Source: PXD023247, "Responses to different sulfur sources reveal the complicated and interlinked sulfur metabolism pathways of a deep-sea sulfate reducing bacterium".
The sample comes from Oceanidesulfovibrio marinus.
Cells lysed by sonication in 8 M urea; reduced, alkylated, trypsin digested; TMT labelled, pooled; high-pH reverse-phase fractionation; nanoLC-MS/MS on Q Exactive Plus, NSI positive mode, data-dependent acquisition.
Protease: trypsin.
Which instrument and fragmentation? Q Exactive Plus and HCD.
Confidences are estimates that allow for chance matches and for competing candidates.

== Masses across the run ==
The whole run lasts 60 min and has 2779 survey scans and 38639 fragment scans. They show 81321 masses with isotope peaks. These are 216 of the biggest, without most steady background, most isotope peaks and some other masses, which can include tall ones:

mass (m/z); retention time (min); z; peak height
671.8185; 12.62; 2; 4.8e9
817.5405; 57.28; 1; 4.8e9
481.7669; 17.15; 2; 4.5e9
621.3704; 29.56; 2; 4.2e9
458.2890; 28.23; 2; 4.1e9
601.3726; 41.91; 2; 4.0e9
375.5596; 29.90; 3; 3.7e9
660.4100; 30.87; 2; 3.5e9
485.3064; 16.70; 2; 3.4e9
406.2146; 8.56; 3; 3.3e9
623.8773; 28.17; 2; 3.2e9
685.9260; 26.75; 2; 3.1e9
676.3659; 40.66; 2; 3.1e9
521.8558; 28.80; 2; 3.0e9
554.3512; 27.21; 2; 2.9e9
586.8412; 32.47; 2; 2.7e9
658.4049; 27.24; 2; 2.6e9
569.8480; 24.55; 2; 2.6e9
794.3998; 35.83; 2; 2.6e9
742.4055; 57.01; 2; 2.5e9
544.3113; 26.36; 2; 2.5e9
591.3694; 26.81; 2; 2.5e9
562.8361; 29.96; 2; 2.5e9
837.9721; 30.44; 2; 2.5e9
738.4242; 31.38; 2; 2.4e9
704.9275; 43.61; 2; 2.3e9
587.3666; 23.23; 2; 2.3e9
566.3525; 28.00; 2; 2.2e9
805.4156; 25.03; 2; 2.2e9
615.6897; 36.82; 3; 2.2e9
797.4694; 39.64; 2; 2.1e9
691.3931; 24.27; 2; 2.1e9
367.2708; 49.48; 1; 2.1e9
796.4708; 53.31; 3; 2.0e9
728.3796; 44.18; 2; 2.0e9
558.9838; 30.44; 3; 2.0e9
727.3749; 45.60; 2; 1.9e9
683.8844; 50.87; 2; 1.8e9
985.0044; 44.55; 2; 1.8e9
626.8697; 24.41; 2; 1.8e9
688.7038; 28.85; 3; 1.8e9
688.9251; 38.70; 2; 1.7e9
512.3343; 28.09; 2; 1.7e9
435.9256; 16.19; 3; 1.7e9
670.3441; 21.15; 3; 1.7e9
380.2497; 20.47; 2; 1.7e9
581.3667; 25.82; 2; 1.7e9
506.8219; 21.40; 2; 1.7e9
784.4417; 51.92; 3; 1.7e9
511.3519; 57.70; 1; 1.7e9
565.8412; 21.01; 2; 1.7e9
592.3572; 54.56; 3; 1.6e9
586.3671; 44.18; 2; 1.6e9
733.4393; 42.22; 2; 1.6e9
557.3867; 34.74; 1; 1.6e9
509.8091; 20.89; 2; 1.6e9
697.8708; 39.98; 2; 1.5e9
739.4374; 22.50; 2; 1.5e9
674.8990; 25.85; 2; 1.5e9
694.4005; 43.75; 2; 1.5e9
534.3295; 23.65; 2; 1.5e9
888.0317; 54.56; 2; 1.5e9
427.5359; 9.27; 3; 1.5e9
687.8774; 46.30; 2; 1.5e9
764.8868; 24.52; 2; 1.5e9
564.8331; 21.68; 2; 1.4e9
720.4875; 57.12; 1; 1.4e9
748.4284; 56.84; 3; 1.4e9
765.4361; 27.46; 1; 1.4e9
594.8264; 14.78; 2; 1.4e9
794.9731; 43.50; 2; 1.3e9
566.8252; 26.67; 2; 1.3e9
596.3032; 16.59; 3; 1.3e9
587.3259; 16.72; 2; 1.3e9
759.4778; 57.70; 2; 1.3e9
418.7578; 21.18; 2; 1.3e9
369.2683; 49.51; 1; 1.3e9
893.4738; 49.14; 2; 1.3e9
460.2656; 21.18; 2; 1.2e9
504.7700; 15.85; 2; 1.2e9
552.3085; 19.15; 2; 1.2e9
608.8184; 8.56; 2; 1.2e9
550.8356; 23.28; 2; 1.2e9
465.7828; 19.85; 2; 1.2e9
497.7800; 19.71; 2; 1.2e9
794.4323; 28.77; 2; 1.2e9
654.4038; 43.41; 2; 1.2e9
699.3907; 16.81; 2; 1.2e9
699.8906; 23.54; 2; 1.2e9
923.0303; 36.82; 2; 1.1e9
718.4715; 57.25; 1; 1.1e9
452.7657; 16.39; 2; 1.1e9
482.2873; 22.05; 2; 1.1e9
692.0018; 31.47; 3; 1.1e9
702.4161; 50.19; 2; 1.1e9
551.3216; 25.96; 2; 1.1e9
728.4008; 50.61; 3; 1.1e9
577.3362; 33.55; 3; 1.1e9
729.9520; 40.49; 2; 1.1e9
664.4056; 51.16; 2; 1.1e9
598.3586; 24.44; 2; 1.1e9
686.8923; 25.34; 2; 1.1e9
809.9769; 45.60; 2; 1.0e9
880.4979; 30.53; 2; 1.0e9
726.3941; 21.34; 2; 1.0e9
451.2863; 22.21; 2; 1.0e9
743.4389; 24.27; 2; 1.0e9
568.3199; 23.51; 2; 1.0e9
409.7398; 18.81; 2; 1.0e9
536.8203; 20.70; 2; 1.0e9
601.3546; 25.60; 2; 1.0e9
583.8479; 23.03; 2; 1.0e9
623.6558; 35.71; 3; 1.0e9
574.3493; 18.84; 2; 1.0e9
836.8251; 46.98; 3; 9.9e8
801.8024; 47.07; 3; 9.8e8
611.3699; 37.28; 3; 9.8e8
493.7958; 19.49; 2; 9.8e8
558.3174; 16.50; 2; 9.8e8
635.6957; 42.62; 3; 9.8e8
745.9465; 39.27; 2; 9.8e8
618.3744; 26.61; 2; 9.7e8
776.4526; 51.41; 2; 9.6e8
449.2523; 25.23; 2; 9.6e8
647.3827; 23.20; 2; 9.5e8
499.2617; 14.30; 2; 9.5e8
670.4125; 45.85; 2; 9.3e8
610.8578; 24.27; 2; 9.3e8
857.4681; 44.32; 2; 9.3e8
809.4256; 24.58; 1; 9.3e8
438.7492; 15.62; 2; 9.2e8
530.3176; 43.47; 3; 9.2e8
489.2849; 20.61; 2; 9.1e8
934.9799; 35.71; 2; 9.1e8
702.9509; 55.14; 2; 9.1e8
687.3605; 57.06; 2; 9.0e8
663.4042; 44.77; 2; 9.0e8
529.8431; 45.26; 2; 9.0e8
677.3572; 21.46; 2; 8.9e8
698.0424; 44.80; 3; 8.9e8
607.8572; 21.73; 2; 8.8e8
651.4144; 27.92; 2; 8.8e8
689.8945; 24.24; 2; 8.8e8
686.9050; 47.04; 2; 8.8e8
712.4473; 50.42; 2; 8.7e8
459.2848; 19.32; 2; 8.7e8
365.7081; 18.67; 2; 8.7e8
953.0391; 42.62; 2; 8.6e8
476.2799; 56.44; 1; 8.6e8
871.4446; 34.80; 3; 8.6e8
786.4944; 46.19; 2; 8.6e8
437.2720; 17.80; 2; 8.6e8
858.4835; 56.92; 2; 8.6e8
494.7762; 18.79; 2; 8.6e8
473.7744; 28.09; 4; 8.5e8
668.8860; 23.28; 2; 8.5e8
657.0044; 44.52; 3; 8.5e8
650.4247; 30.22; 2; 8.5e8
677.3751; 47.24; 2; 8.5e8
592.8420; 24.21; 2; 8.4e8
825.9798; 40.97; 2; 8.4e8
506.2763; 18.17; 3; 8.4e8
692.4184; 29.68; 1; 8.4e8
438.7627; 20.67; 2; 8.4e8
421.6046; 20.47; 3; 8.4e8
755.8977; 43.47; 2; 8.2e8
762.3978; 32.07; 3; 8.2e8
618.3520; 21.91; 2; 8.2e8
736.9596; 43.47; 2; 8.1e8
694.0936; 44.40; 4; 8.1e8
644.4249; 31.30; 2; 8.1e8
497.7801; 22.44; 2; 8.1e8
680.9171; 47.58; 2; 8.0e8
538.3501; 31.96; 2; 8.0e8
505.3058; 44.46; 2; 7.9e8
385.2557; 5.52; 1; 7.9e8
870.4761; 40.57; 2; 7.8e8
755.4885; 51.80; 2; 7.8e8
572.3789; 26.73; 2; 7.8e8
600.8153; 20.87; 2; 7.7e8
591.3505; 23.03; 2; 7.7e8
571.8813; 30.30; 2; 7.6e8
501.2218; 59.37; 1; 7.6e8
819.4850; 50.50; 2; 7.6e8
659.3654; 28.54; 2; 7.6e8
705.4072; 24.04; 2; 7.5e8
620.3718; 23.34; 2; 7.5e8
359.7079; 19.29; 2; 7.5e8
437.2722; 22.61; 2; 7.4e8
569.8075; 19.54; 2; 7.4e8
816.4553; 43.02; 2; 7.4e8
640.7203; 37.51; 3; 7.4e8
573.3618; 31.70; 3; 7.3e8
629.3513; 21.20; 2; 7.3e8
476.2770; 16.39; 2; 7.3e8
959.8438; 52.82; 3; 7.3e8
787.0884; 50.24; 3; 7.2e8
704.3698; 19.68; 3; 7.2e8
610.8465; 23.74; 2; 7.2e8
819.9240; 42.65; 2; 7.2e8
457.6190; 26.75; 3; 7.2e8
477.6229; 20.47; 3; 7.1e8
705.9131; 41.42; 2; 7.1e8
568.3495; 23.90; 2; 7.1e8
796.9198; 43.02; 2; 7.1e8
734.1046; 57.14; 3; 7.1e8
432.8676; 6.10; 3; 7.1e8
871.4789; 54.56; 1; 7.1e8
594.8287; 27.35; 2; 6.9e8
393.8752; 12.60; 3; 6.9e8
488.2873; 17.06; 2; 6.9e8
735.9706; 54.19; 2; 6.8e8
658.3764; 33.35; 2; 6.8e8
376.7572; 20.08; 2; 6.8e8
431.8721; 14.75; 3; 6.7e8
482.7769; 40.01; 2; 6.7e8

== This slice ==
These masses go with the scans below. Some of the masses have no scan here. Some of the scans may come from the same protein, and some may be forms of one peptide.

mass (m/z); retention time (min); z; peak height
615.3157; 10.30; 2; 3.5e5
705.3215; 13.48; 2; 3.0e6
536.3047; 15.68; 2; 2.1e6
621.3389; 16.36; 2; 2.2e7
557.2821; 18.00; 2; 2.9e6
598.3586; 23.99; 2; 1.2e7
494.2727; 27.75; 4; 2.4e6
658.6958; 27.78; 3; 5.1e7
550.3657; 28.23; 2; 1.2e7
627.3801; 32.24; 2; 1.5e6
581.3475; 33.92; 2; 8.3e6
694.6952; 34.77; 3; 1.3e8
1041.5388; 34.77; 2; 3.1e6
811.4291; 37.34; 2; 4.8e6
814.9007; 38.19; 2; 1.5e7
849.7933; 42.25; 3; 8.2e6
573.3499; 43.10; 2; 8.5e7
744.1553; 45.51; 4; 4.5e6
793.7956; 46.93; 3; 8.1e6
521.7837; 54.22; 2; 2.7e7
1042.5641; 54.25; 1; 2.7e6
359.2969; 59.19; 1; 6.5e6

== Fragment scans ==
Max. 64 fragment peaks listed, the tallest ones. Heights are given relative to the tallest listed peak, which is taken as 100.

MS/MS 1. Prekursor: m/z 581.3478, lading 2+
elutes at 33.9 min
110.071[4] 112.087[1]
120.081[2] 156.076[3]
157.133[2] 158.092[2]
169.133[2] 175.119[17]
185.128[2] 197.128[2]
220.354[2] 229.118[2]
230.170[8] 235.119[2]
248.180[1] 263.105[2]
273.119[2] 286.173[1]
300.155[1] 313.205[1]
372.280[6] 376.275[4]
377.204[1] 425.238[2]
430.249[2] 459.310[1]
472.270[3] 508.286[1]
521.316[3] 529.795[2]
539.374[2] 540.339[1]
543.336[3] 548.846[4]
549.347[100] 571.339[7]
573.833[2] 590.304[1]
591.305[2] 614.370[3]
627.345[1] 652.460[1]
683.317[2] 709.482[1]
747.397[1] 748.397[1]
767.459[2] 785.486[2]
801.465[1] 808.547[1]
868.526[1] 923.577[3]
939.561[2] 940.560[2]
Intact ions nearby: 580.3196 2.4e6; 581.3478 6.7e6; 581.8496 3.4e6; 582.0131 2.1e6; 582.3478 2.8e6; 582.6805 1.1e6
Top hit: [TMT6plex]-M[Oxidation]IILGVDR - good
From: Glucosylglycerol-phosphate synthase (DQK91_06825, A0A6P1ZLR7)
Fragment assignments: 175.119 = y1; 785.486 = y7; 377.204 = b1; 158.092 = y1-17; 273.119 = y2-17; 472.270 = b2-18; 539.374 = b3-64; 652.460 = b4-64; 709.482 = b5-64; 808.547 = b6-64; 923.577 = b7-64; 549.347 = precursor-64^2+; 112.087 = Imm-R-17; 230.170 = tag ion

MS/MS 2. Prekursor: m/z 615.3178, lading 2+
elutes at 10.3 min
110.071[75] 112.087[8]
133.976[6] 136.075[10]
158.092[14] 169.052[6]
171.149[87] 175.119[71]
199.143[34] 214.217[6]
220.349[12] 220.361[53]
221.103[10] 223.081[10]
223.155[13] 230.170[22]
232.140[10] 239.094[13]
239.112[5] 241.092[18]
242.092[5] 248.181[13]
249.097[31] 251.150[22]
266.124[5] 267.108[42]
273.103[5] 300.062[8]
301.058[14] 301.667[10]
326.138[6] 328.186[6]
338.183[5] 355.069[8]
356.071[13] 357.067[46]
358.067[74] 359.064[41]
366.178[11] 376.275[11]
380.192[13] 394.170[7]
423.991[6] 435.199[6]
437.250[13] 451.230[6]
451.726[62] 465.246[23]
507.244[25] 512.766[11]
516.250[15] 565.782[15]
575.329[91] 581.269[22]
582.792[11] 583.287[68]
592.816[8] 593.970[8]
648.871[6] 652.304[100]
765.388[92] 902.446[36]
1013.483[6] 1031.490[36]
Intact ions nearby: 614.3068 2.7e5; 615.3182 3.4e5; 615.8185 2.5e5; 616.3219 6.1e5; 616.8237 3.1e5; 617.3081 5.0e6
Top hit: VVEHLAENYR - firm
From: Threonine synthase (thrC, A0A6P1ZHD2)
Fragment assignments: 175.119 = y1; 338.183 = y2; 581.269 = y4; 652.304 = y5; 765.388 = y6; 902.446 = y7; 451.726 = y7^2+; 1031.490 = y8; 516.250 = y8^2+; 565.782 = y9^2+; 199.143 = b2; 328.186 = b3; 465.246 = b4; 158.092 = y1-17; 435.199 = y3-17; 1013.483 = y8-18; 507.244 = y8-18^2+; 171.149 = a2; 437.250 = a4; 223.155 = internal HL-28; 239.112 = internal EH-28; 249.097 = internal EH-18; 251.150 = internal HL; 267.108 = internal EH; 366.178 = internal VEH; 380.192 = internal EHL; 451.230 = internal EHLA; 110.071 = Imm-H; 112.087 = Imm-R-17; 136.075 = Imm-Y

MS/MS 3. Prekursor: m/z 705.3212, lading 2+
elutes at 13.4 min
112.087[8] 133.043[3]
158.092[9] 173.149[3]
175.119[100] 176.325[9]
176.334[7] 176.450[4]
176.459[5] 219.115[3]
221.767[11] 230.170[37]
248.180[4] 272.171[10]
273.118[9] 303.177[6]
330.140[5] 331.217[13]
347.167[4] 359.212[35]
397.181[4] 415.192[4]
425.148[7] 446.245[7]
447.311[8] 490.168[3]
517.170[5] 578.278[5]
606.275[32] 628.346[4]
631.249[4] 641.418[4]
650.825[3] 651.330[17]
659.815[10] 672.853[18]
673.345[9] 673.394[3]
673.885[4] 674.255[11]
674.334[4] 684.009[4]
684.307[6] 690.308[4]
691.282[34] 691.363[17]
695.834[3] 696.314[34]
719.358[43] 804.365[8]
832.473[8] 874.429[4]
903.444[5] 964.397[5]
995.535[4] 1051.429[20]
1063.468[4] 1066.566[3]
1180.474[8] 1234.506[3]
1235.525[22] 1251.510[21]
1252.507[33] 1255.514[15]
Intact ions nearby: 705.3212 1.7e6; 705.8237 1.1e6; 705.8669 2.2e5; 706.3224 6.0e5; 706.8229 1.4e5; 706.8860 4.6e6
Top hit: [TMT6plex]-ESC[Carbamidomethyl]IPSC[Carbamidomethyl]GDR - firm
From: Glycosyltransferase family 2 protein (E8L03_11220, A0ABX6NIM3)
Fragment assignments: 175.119 = y1; 347.167 = y3; 691.282 = y6; 804.365 = y7; 964.397 = y8; 1051.429 = y9; 359.212 = b1; 446.245 = b2; 606.275 = b3; 719.358 = b4; 903.444 = b6; 1063.468 = b7; 1235.525 = b9; 158.092 = y1-17; 273.118 = y2-17; 330.140 = y3-17; 490.168 = y4-17; 674.255 = y6-17; 331.217 = a1; 578.278 = a3; 691.363 = a4; 696.314 = precursor-18^2+; 517.170 = internal PSC[Carbamidomethyl]GD; 112.087 = Imm-R-17; 133.043 = Imm-C(cam); 230.170 = tag ion

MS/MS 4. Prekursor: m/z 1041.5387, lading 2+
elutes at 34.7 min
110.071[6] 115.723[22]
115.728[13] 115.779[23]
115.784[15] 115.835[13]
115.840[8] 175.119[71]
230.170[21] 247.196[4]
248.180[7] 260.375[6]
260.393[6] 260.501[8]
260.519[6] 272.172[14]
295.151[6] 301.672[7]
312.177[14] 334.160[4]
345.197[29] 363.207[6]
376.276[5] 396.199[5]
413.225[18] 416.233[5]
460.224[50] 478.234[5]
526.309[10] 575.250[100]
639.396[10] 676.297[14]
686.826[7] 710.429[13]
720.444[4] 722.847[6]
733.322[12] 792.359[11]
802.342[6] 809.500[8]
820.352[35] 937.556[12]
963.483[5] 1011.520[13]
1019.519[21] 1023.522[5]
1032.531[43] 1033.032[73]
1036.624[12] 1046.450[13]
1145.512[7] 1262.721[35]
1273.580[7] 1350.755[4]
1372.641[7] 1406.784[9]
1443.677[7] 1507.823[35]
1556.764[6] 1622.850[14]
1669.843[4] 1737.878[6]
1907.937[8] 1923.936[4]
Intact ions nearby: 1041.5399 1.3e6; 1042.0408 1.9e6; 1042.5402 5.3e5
Top hit: [TMT6plex]-DDDTGSPEVQVALLTHR - firm
From: Small ribosomal subunit protein uS15 (rpsO, A0A6P1ZGZ9)
Fragment assignments: 175.119 = y1; 312.177 = y2; 413.225 = y3; 526.309 = y4; 639.396 = y5; 710.429 = y6; 809.500 = y7; 937.556 = y8; 1036.624 = y9; 1262.721 = y11; 1406.784 = y13; 1507.823 = y14; 1622.850 = y15; 1737.878 = y16; 345.197 = b1; 460.224 = b2; 575.250 = b3; 676.297 = b4; 733.322 = b5; 820.352 = b6; 1046.450 = b8; 1145.512 = b9; 1273.580 = b10; 1372.641 = b11; 1443.677 = b12; 1556.764 = b13; 1669.843 = b14; 1907.937 = b16; 295.151 = y2-17; 396.199 = y3-17; 802.342 = b6-18; 792.359 = a6; 1032.531 = precursor-18^2+; 1033.032 = precursor-17^2+; 110.071 = Imm-H; 230.170 = tag ion

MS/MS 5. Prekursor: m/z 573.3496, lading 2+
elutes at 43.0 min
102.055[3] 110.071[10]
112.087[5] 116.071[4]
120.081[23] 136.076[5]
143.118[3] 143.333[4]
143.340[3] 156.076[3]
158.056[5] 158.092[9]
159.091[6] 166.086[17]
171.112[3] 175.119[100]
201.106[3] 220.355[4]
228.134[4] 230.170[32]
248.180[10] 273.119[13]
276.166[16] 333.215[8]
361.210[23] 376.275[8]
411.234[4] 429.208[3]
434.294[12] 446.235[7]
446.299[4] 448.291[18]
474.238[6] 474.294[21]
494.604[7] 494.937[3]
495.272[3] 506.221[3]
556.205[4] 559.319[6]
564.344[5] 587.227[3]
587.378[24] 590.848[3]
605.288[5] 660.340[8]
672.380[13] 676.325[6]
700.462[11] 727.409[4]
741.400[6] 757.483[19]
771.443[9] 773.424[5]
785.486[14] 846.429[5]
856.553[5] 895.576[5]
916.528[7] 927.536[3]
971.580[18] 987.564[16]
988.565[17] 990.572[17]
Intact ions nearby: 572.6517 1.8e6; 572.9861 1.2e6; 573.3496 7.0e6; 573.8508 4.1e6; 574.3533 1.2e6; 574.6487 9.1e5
Against scan 1, this peptide measures about 16.00 Da lighter. Recurring here: scan 1's y1 and y7. Shifted by that mass: scan 1's b1 to 361.210.
Top hit: [TMT6plex]-MIILGVDR - firm
From: Glucosylglycerol-phosphate synthase (DQK91_06825, A0A6P1ZLR7)
Fragment assignments: 175.119 = y1; 446.235 = y4; 559.319 = y5; 785.486 = y7; 361.210 = b1; 474.294 = b2; 587.378 = b3; 700.462 = b4; 757.483 = b5; 856.553 = b6; 971.580 = b7; 158.092 = y1-17; 273.119 = y2-17; 429.208 = y4-17; 333.215 = a1; 446.299 = a2; 564.344 = precursor-18^2+; 143.118 = internal LG-28; 171.112 = internal LG; 112.087 = Imm-R-17; 230.170 = tag ion

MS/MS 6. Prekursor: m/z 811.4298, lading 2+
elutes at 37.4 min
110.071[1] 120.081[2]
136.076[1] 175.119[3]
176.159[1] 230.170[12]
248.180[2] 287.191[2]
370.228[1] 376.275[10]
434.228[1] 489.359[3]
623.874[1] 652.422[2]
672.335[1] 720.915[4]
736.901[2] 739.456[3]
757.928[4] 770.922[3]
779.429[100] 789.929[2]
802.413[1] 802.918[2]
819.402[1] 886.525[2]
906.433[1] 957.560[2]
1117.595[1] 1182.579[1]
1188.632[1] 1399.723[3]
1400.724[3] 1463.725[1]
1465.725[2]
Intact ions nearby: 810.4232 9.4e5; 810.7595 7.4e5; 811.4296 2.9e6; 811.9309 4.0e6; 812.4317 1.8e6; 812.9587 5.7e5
Top hit: [TMT6plex]-GM[Oxidation]AC[Carbamidomethyl]AFSYLK[TMT6plex] - firm
From: Threonine synthase (thrC, A0A6P1ZHD2)
Fragment assignments: 376.275 = y1; 489.359 = y2; 652.422 = y3; 739.456 = y4; 886.525 = y5; 957.560 = y6; 1117.595 = y7; 1188.632 = y8; 287.191 = b1; 434.228 = b2; 370.228 = b2-64; 672.335 = b5-64; 819.402 = b6-64; 906.433 = b7-64; 1182.579 = b9-64; 779.429 = precursor-64^2+; 802.918 = precursor-17^2+; 120.081 = Imm-F; 136.076 = Imm-Y; 230.170 = tag ion

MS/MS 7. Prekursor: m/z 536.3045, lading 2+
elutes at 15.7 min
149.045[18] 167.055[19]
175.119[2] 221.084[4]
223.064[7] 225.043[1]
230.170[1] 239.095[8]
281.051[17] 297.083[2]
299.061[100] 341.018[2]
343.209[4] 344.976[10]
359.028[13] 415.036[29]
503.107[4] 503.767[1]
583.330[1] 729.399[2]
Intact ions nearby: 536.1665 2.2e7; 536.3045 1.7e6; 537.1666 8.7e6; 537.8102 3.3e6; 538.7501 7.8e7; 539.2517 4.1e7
Top hit: [TMT6plex]-AELAN[Deamidated]APR - speculative
From: Threonine synthase (thrC, A0A6P1ZHD2), if the peptide is right
Fragment assignments: 175.119 = y1; 343.209 = y3; 729.399 = b5; 230.170 = tag ion

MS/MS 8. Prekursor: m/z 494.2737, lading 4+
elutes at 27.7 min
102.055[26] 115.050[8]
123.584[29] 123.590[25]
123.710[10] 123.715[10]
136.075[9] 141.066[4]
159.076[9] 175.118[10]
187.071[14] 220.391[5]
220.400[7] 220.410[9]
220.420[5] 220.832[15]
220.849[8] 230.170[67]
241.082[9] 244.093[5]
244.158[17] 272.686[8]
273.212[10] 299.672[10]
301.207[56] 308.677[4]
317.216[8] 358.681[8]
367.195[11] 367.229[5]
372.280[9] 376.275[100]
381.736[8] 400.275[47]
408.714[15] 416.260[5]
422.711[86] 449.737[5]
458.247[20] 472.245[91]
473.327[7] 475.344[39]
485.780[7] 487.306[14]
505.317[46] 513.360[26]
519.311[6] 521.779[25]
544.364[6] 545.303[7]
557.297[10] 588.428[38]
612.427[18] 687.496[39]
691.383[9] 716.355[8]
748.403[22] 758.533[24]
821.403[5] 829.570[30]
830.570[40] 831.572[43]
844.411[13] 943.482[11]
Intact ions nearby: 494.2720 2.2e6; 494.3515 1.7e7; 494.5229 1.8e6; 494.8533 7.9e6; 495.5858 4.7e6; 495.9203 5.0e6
Top hit: [TMT6plex]-HYADQVVAIGGEEK[TMT6plex] - firm
From: Threonine synthase (thrC, A0A6P1ZHD2)
Fragment assignments: 376.275 = y1; 505.317 = y2; 691.383 = y4; 748.403 = y5; 367.229 = b1; 716.355 = b4; 358.681 = b4^2+; 844.411 = b5; 422.711 = b5^2+; 943.482 = b6; 472.245 = b6^2+; 521.779 = b7^2+; 557.297 = b8^2+; 487.306 = y2-18; 244.158 = y2-18^2+; 308.677 = y3-18^2+; 244.093 = internal GGE; 102.055 = Imm-E; 136.075 = Imm-Y; 230.170 = tag ion

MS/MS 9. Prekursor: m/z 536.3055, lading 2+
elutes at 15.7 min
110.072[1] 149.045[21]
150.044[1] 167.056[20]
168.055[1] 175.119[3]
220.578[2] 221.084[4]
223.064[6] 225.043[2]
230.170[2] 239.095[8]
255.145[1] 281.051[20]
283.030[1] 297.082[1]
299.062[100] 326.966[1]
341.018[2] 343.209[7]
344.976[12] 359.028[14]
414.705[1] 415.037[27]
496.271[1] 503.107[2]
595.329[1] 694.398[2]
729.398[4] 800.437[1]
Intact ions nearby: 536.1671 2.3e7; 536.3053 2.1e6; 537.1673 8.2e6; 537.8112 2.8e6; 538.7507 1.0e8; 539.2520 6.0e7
Top hit: [TMT6plex]-AELAN[Deamidated]APR - tentative
From: Threonine synthase (thrC, A0A6P1ZHD2), if the peptide is right
Fragment assignments: 175.119 = y1; 343.209 = y3; 729.398 = b5; 800.437 = b6; 255.145 = y2-17; 230.170 = tag ion

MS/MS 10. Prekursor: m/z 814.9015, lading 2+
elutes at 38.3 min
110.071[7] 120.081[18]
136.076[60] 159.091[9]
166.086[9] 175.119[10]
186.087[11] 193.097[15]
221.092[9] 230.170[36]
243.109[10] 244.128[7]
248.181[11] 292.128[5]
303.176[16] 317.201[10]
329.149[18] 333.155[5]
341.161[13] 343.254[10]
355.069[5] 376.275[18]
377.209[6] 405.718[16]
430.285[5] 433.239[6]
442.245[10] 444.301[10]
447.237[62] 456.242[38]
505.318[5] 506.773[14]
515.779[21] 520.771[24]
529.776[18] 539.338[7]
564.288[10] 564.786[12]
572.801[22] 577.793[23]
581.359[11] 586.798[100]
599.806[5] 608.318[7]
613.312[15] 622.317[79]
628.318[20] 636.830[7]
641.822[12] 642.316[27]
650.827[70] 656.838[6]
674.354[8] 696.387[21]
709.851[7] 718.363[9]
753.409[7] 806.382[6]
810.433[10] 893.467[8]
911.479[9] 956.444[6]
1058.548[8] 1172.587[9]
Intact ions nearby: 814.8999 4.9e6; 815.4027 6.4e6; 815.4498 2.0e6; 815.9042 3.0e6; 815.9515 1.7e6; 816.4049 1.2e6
Top hit: [TMT6plex]-ITHDGGTFNAGYF - firm
From: Glucosylglycerol-phosphate synthase (DQK91_06825, A0A6P1ZLR7)
Fragment assignments: 166.086 = y1; 329.149 = y2; 343.254 = b1; 444.301 = b2; 581.359 = b3; 696.387 = b4; 753.409 = b5; 810.433 = b6; 405.718 = b6^2+; 911.479 = b7; 456.242 = b7^2+; 1058.548 = b8; 529.776 = b8^2+; 1172.587 = b9; 586.798 = b9^2+; 622.317 = b10^2+; 650.827 = b11^2+; 893.467 = b7-18; 447.237 = b7-18^2+; 520.771 = b8-18^2+; 577.793 = b9-18^2+; 613.312 = b10-18^2+; 641.822 = b11-18^2+; 642.316 = b11-17^2+; 806.382 = precursor-17^2+; 186.087 = internal NA; 193.097 = internal GY-28; 221.092 = internal GY; 243.109 = internal NAG; 292.128 = internal AGY; 333.155 = internal FNA; 110.071 = Imm-H; 120.081 = Imm-F; 136.076 = Imm-Y; 230.170 = tag ion

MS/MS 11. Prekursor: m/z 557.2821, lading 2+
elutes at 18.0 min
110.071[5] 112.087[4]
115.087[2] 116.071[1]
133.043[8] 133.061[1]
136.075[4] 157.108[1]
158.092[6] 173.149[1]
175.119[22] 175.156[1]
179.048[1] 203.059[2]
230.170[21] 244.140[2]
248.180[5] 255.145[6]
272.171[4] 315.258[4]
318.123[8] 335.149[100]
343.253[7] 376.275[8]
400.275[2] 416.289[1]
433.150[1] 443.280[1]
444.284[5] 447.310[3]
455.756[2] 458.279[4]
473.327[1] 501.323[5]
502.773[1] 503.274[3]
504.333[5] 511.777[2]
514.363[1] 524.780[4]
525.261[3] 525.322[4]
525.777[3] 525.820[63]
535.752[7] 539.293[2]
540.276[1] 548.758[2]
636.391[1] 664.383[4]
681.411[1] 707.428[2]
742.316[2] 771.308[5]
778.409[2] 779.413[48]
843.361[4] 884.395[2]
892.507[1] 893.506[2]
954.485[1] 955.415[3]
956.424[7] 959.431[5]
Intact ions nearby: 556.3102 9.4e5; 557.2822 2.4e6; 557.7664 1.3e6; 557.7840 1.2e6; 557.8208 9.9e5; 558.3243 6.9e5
Top hit: [TMT6plex]-LGTYDC[Carbamidomethyl]R - firm
From: Uncharacterized protein (E8L03_19115, A0ABX6NJP5)
Fragment assignments: 175.119 = y1; 335.149 = y2; 771.308 = y6; 343.253 = b1; 400.275 = b2; 501.323 = b3; 664.383 = b4; 779.413 = b5; 157.108 = y1-18; 158.092 = y1-17; 318.123 = y2-17; 433.150 = y3-17; 315.258 = a1; 473.327 = a3; 636.391 = a4; 112.087 = Imm-R-17; 133.043 = Imm-C(cam); 136.075 = Imm-Y; 230.170 = tag ion

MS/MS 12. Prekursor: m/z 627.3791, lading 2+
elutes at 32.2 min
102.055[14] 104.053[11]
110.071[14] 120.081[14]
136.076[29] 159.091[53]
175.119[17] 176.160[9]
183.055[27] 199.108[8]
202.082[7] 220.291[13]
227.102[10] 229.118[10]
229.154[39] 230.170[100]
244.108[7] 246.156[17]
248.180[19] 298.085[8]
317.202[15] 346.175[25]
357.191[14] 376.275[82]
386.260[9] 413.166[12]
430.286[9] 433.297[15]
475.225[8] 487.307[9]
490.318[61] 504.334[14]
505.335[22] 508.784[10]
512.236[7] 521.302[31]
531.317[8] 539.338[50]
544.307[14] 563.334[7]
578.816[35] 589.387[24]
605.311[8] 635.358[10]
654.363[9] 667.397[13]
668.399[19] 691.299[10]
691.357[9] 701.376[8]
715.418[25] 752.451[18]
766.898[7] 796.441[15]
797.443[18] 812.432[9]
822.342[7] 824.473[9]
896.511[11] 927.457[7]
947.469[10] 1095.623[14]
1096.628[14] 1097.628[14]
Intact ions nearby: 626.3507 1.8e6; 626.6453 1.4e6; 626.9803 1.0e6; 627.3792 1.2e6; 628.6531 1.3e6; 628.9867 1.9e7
Top hit: [TMT6plex]-SIGIDYK[TMT6plex] - firm
From: Glucosylglycerol-phosphate synthase (DQK91_06825, A0A6P1ZLR7)
Fragment assignments: 376.275 = y1; 539.338 = y2; 654.363 = y3; 824.473 = y5; 317.202 = b1; 430.286 = b2; 487.307 = b3; 715.418 = b5; 136.076 = Imm-Y; 230.170 = tag ion

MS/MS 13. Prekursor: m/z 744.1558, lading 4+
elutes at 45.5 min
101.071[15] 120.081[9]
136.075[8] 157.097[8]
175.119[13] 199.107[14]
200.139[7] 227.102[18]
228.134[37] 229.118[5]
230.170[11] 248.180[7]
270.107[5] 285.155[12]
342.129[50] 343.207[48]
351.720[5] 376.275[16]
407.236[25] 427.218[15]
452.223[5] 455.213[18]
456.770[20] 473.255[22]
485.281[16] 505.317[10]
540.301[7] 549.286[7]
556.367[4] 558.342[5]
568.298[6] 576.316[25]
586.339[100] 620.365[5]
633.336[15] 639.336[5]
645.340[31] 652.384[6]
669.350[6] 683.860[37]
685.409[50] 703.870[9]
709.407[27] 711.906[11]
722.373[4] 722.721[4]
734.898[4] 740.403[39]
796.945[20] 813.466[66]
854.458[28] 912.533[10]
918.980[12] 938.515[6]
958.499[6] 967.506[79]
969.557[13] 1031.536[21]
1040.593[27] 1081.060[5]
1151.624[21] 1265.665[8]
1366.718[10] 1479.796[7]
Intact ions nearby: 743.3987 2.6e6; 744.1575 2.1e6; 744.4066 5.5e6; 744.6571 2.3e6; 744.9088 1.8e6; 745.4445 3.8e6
Top hit: no peptide assigned

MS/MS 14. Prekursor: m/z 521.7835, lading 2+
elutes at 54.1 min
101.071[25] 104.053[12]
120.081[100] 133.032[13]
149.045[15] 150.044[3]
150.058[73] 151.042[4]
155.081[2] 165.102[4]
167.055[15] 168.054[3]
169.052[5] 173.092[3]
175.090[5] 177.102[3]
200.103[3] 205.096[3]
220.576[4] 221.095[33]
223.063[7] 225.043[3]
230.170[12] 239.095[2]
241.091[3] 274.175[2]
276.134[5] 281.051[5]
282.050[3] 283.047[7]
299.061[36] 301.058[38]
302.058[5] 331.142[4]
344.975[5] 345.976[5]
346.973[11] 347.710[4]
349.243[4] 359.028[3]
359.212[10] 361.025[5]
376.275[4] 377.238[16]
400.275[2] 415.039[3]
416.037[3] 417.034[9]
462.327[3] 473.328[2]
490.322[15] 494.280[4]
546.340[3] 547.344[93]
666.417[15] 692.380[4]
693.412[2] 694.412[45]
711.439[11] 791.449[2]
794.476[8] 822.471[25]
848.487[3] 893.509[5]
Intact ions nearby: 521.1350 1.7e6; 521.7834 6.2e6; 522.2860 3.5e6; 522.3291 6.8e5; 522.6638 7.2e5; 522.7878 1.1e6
Top hit: [TMT6plex]-FIGFQAM - firm
From: Threonine synthase (thrC, A0A6P1ZHD2)
Fragment assignments: 150.058 = y1; 221.095 = y2; 377.238 = b1; 490.322 = b2; 547.344 = b3; 694.412 = b4; 822.471 = b5; 893.509 = b6; 331.142 = y3-18; 349.243 = a1; 462.327 = a2; 666.417 = a4; 794.476 = a5; 177.102 = internal GF-28; 200.103 = internal QA; 205.096 = internal GF; 276.134 = internal FQ; 101.071 = Imm-Q; 104.053 = Imm-M; 120.081 = Imm-F; 230.170 = tag ion

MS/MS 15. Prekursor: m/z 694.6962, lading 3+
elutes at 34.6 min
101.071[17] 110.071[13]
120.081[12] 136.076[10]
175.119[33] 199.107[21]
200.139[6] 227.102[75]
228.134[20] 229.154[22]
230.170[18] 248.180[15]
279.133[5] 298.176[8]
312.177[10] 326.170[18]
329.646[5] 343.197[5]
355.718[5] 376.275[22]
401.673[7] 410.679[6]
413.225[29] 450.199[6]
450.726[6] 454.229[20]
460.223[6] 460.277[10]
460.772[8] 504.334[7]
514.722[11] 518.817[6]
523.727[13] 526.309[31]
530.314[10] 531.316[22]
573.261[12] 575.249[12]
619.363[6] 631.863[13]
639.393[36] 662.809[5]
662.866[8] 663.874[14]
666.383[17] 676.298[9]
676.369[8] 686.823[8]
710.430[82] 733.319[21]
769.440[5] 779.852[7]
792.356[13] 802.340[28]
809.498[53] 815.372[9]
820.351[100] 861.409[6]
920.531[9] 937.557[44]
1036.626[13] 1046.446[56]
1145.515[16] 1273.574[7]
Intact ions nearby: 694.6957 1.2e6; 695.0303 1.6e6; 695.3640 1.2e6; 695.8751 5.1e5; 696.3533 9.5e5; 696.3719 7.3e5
Same neutral mass as scan 4, in a different charge state and at about the same time. Recurring here: scan 4's y2, y3, y4, y5, y6, y7, y8 and y9.
Top hit: [TMT6plex]-DDDTGSPEVQVALLTHR - firm
From: Small ribosomal subunit protein uS15 (rpsO, A0A6P1ZGZ9)
Fragment assignments: 175.119 = y1; 312.177 = y2; 413.225 = y3; 526.309 = y4; 639.393 = y5; 710.430 = y6; 355.718 = y6^2+; 809.498 = y7; 937.557 = y8; 1036.626 = y9; 518.817 = y9^2+; 631.863 = y11^2+; 460.223 = b2; 575.249 = b3; 676.298 = b4; 733.319 = b5; 820.351 = b6; 1046.446 = b8; 1145.515 = b9; 1273.574 = b10; 920.531 = y8-17; 460.277 = y8-18^2+; 460.772 = y8-17^2+; 802.340 = b6-18; 792.356 = a6; 199.107 = internal PE-28; 200.139 = internal VQ-28; 227.102 = internal PE; 228.134 = internal VQ; 326.170 = internal PEV; 454.229 = internal PEVQ; 101.071 = Imm-Q; 110.071 = Imm-H; 230.170 = tag ion

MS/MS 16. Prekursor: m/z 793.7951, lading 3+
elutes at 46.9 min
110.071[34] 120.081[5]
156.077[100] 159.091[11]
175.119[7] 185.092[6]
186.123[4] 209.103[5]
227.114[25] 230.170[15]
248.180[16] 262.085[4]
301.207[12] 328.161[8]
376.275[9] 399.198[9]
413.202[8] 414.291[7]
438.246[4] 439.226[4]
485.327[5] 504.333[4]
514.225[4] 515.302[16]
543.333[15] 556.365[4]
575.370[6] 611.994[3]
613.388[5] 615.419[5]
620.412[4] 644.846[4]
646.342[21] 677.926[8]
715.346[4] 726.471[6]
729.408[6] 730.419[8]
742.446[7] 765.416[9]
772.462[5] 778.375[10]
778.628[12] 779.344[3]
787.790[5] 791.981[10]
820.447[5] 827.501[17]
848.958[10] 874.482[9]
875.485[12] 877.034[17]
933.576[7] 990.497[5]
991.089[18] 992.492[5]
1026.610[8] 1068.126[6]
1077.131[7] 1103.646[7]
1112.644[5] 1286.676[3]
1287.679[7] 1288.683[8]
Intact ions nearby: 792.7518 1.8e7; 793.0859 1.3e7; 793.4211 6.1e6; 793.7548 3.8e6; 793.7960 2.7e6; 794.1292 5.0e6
Top hit: [TMT6plex]-AIAAGIVGK[TMT6plex]DEVAVLDATAH - firm
From: Threonine synthase (thrC, A0A6P1ZHD2)
Fragment assignments: 156.077 = y1; 227.114 = y2; 328.161 = y3; 399.198 = y4; 514.225 = y5; 301.207 = b1; 414.291 = b2; 485.327 = b3; 556.365 = b4; 613.388 = b5; 726.471 = b6; 620.412 = b9^2+; 677.926 = b10^2+; 742.446 = b11^2+; 791.981 = b12^2+; 827.501 = b13^2+; 877.034 = b14^2+; 933.576 = b15^2+; 991.089 = b16^2+; 1026.610 = b17^2+; 1077.131 = b18^2+; 1112.644 = b19^2+; 209.103 = y2-18; 875.485 = y15-17^2+; 1068.126 = b18-18^2+; 1103.646 = b19-18^2+; 787.790 = precursor-18^3+; 110.071 = Imm-H; 230.170 = tag ion

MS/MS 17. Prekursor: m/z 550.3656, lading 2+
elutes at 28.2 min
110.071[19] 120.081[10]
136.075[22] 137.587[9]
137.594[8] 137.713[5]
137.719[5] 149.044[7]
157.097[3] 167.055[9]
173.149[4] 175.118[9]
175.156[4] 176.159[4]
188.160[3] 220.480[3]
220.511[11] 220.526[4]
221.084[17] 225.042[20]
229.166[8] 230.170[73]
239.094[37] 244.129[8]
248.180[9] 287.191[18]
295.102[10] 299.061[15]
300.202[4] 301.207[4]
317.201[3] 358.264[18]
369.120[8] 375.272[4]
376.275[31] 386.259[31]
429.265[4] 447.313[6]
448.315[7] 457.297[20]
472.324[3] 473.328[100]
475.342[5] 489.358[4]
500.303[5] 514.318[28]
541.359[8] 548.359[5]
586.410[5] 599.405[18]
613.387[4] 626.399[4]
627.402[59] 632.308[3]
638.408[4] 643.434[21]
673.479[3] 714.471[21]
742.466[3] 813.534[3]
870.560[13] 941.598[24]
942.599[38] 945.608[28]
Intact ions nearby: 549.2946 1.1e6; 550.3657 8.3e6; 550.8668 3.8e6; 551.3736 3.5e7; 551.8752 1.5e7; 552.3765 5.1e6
Top hit: [TMT6plex]-GVAGLPK[TMT6plex] - firm
From: Uncharacterized protein (E8L03_19115, A0ABX6NJP5)
Fragment assignments: 376.275 = y1; 473.328 = y2; 586.410 = y3; 643.434 = y4; 714.471 = y5; 813.534 = y6; 287.191 = b1; 386.259 = b2; 457.297 = b3; 514.318 = b4; 627.402 = b5; 358.264 = a2; 599.405 = a5; 541.359 = precursor-18^2+; 230.170 = tag ion

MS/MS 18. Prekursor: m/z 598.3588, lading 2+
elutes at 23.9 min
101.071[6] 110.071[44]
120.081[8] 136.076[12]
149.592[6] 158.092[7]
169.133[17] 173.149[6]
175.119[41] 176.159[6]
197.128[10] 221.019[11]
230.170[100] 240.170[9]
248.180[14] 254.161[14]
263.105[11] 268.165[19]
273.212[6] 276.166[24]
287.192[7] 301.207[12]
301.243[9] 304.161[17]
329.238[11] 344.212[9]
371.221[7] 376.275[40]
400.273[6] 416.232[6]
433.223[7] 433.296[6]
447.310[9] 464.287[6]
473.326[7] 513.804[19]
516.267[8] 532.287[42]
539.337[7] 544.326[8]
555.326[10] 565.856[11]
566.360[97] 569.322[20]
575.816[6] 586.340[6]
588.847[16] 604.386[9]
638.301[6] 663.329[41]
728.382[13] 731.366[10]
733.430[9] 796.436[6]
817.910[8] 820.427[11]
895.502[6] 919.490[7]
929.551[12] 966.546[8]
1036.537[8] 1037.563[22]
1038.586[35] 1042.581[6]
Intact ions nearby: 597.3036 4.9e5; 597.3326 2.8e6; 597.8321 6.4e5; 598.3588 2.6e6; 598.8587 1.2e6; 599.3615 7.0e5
Top hit: [TMT6plex]-GLGEAYK[TMT6plex] - tentative
From: Glycosyltransferase family 2 protein (E8L03_11220, A0ABX6NIM3), if the peptide is right
Fragment assignments: 376.275 = y1; 539.337 = y2; 796.436 = y5; 287.192 = b1; 400.273 = b2; 586.340 = b4; 820.427 = b6; 136.076 = Imm-Y; 230.170 = tag ion

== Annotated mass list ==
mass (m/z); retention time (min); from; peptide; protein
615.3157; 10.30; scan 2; VVEHLAENYR; thrC
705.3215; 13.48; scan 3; [TMT6plex]-ESC[Carbamidomethyl]IPSC[Carbamidomethyl]GDR; Glycosyltransferase family 2 protein (A0ABX6NIM3)
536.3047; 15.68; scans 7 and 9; [TMT6plex]-AELAN[Deamidated]APR (uncertain); thrC, if the peptide is right
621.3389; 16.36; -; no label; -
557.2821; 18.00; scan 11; [TMT6plex]-LGTYDC[Carbamidomethyl]R; Uncharacterized protein (A0ABX6NJP5)
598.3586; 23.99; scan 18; [TMT6plex]-GLGEAYK[TMT6plex] (uncertain); Glycosyltransferase family 2 protein (A0ABX6NIM3), if the peptide is right
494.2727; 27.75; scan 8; [TMT6plex]-HYADQVVAIGGEEK[TMT6plex]; thrC
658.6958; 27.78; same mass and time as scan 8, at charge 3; [TMT6plex]-HYADQVVAIGGEEK[TMT6plex]; thrC
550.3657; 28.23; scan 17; [TMT6plex]-GVAGLPK[TMT6plex]; Uncharacterized protein (A0ABX6NJP5)
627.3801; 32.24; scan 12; [TMT6plex]-SIGIDYK[TMT6plex]; Glucosylglycerol-phosphate synthase (A0A6P1ZLR7)
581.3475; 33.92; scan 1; [TMT6plex]-M[Oxidation]IILGVDR; Glucosylglycerol-phosphate synthase (A0A6P1ZLR7)
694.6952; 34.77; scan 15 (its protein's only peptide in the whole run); [TMT6plex]-DDDTGSPEVQVALLTHR; rpsO (rests on one peptide)
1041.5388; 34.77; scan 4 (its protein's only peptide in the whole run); [TMT6plex]-DDDTGSPEVQVALLTHR; rpsO (rests on one peptide)
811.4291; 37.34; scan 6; [TMT6plex]-GM[Oxidation]AC[Carbamidomethyl]AFSYLK[TMT6plex]; thrC
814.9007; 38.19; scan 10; [TMT6plex]-ITHDGGTFNAGYF; Glucosylglycerol-phosphate synthase (A0A6P1ZLR7)
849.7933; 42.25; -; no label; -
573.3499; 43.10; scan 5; [TMT6plex]-MIILGVDR; Glucosylglycerol-phosphate synthase (A0A6P1ZLR7)
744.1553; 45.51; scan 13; no label; -
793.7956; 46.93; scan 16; [TMT6plex]-AIAAGIVGK[TMT6plex]DEVAVLDATAH; thrC
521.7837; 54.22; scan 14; [TMT6plex]-FIGFQAM; thrC
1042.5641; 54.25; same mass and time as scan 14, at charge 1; [TMT6plex]-FIGFQAM; thrC
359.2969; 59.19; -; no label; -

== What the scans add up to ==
- Scans 1, 5, 10 and 12: 3 peptides of Glucosylglycerol-phosphate synthase (DQK91_06825, A0A6P1ZLR7). These scans cover residues 229-248 and 274-281 of its 504 residues.
- Scans 2, 6, 8, 14 and 16: 5 peptides of Threonine synthase (thrC, A0A6P1ZHD2). These scans cover residues 122-131, 206-215, 333-346, 385-404 and 408-414 of its 471 residues. Scans 7 and 9 may belong here too.
- Scans 11 and 17: 2 peptides of Uncharacterized protein (E8L03_19115, A0ABX6NJP5). These scans cover residues 18-24 and 97-103 of its 460 residues.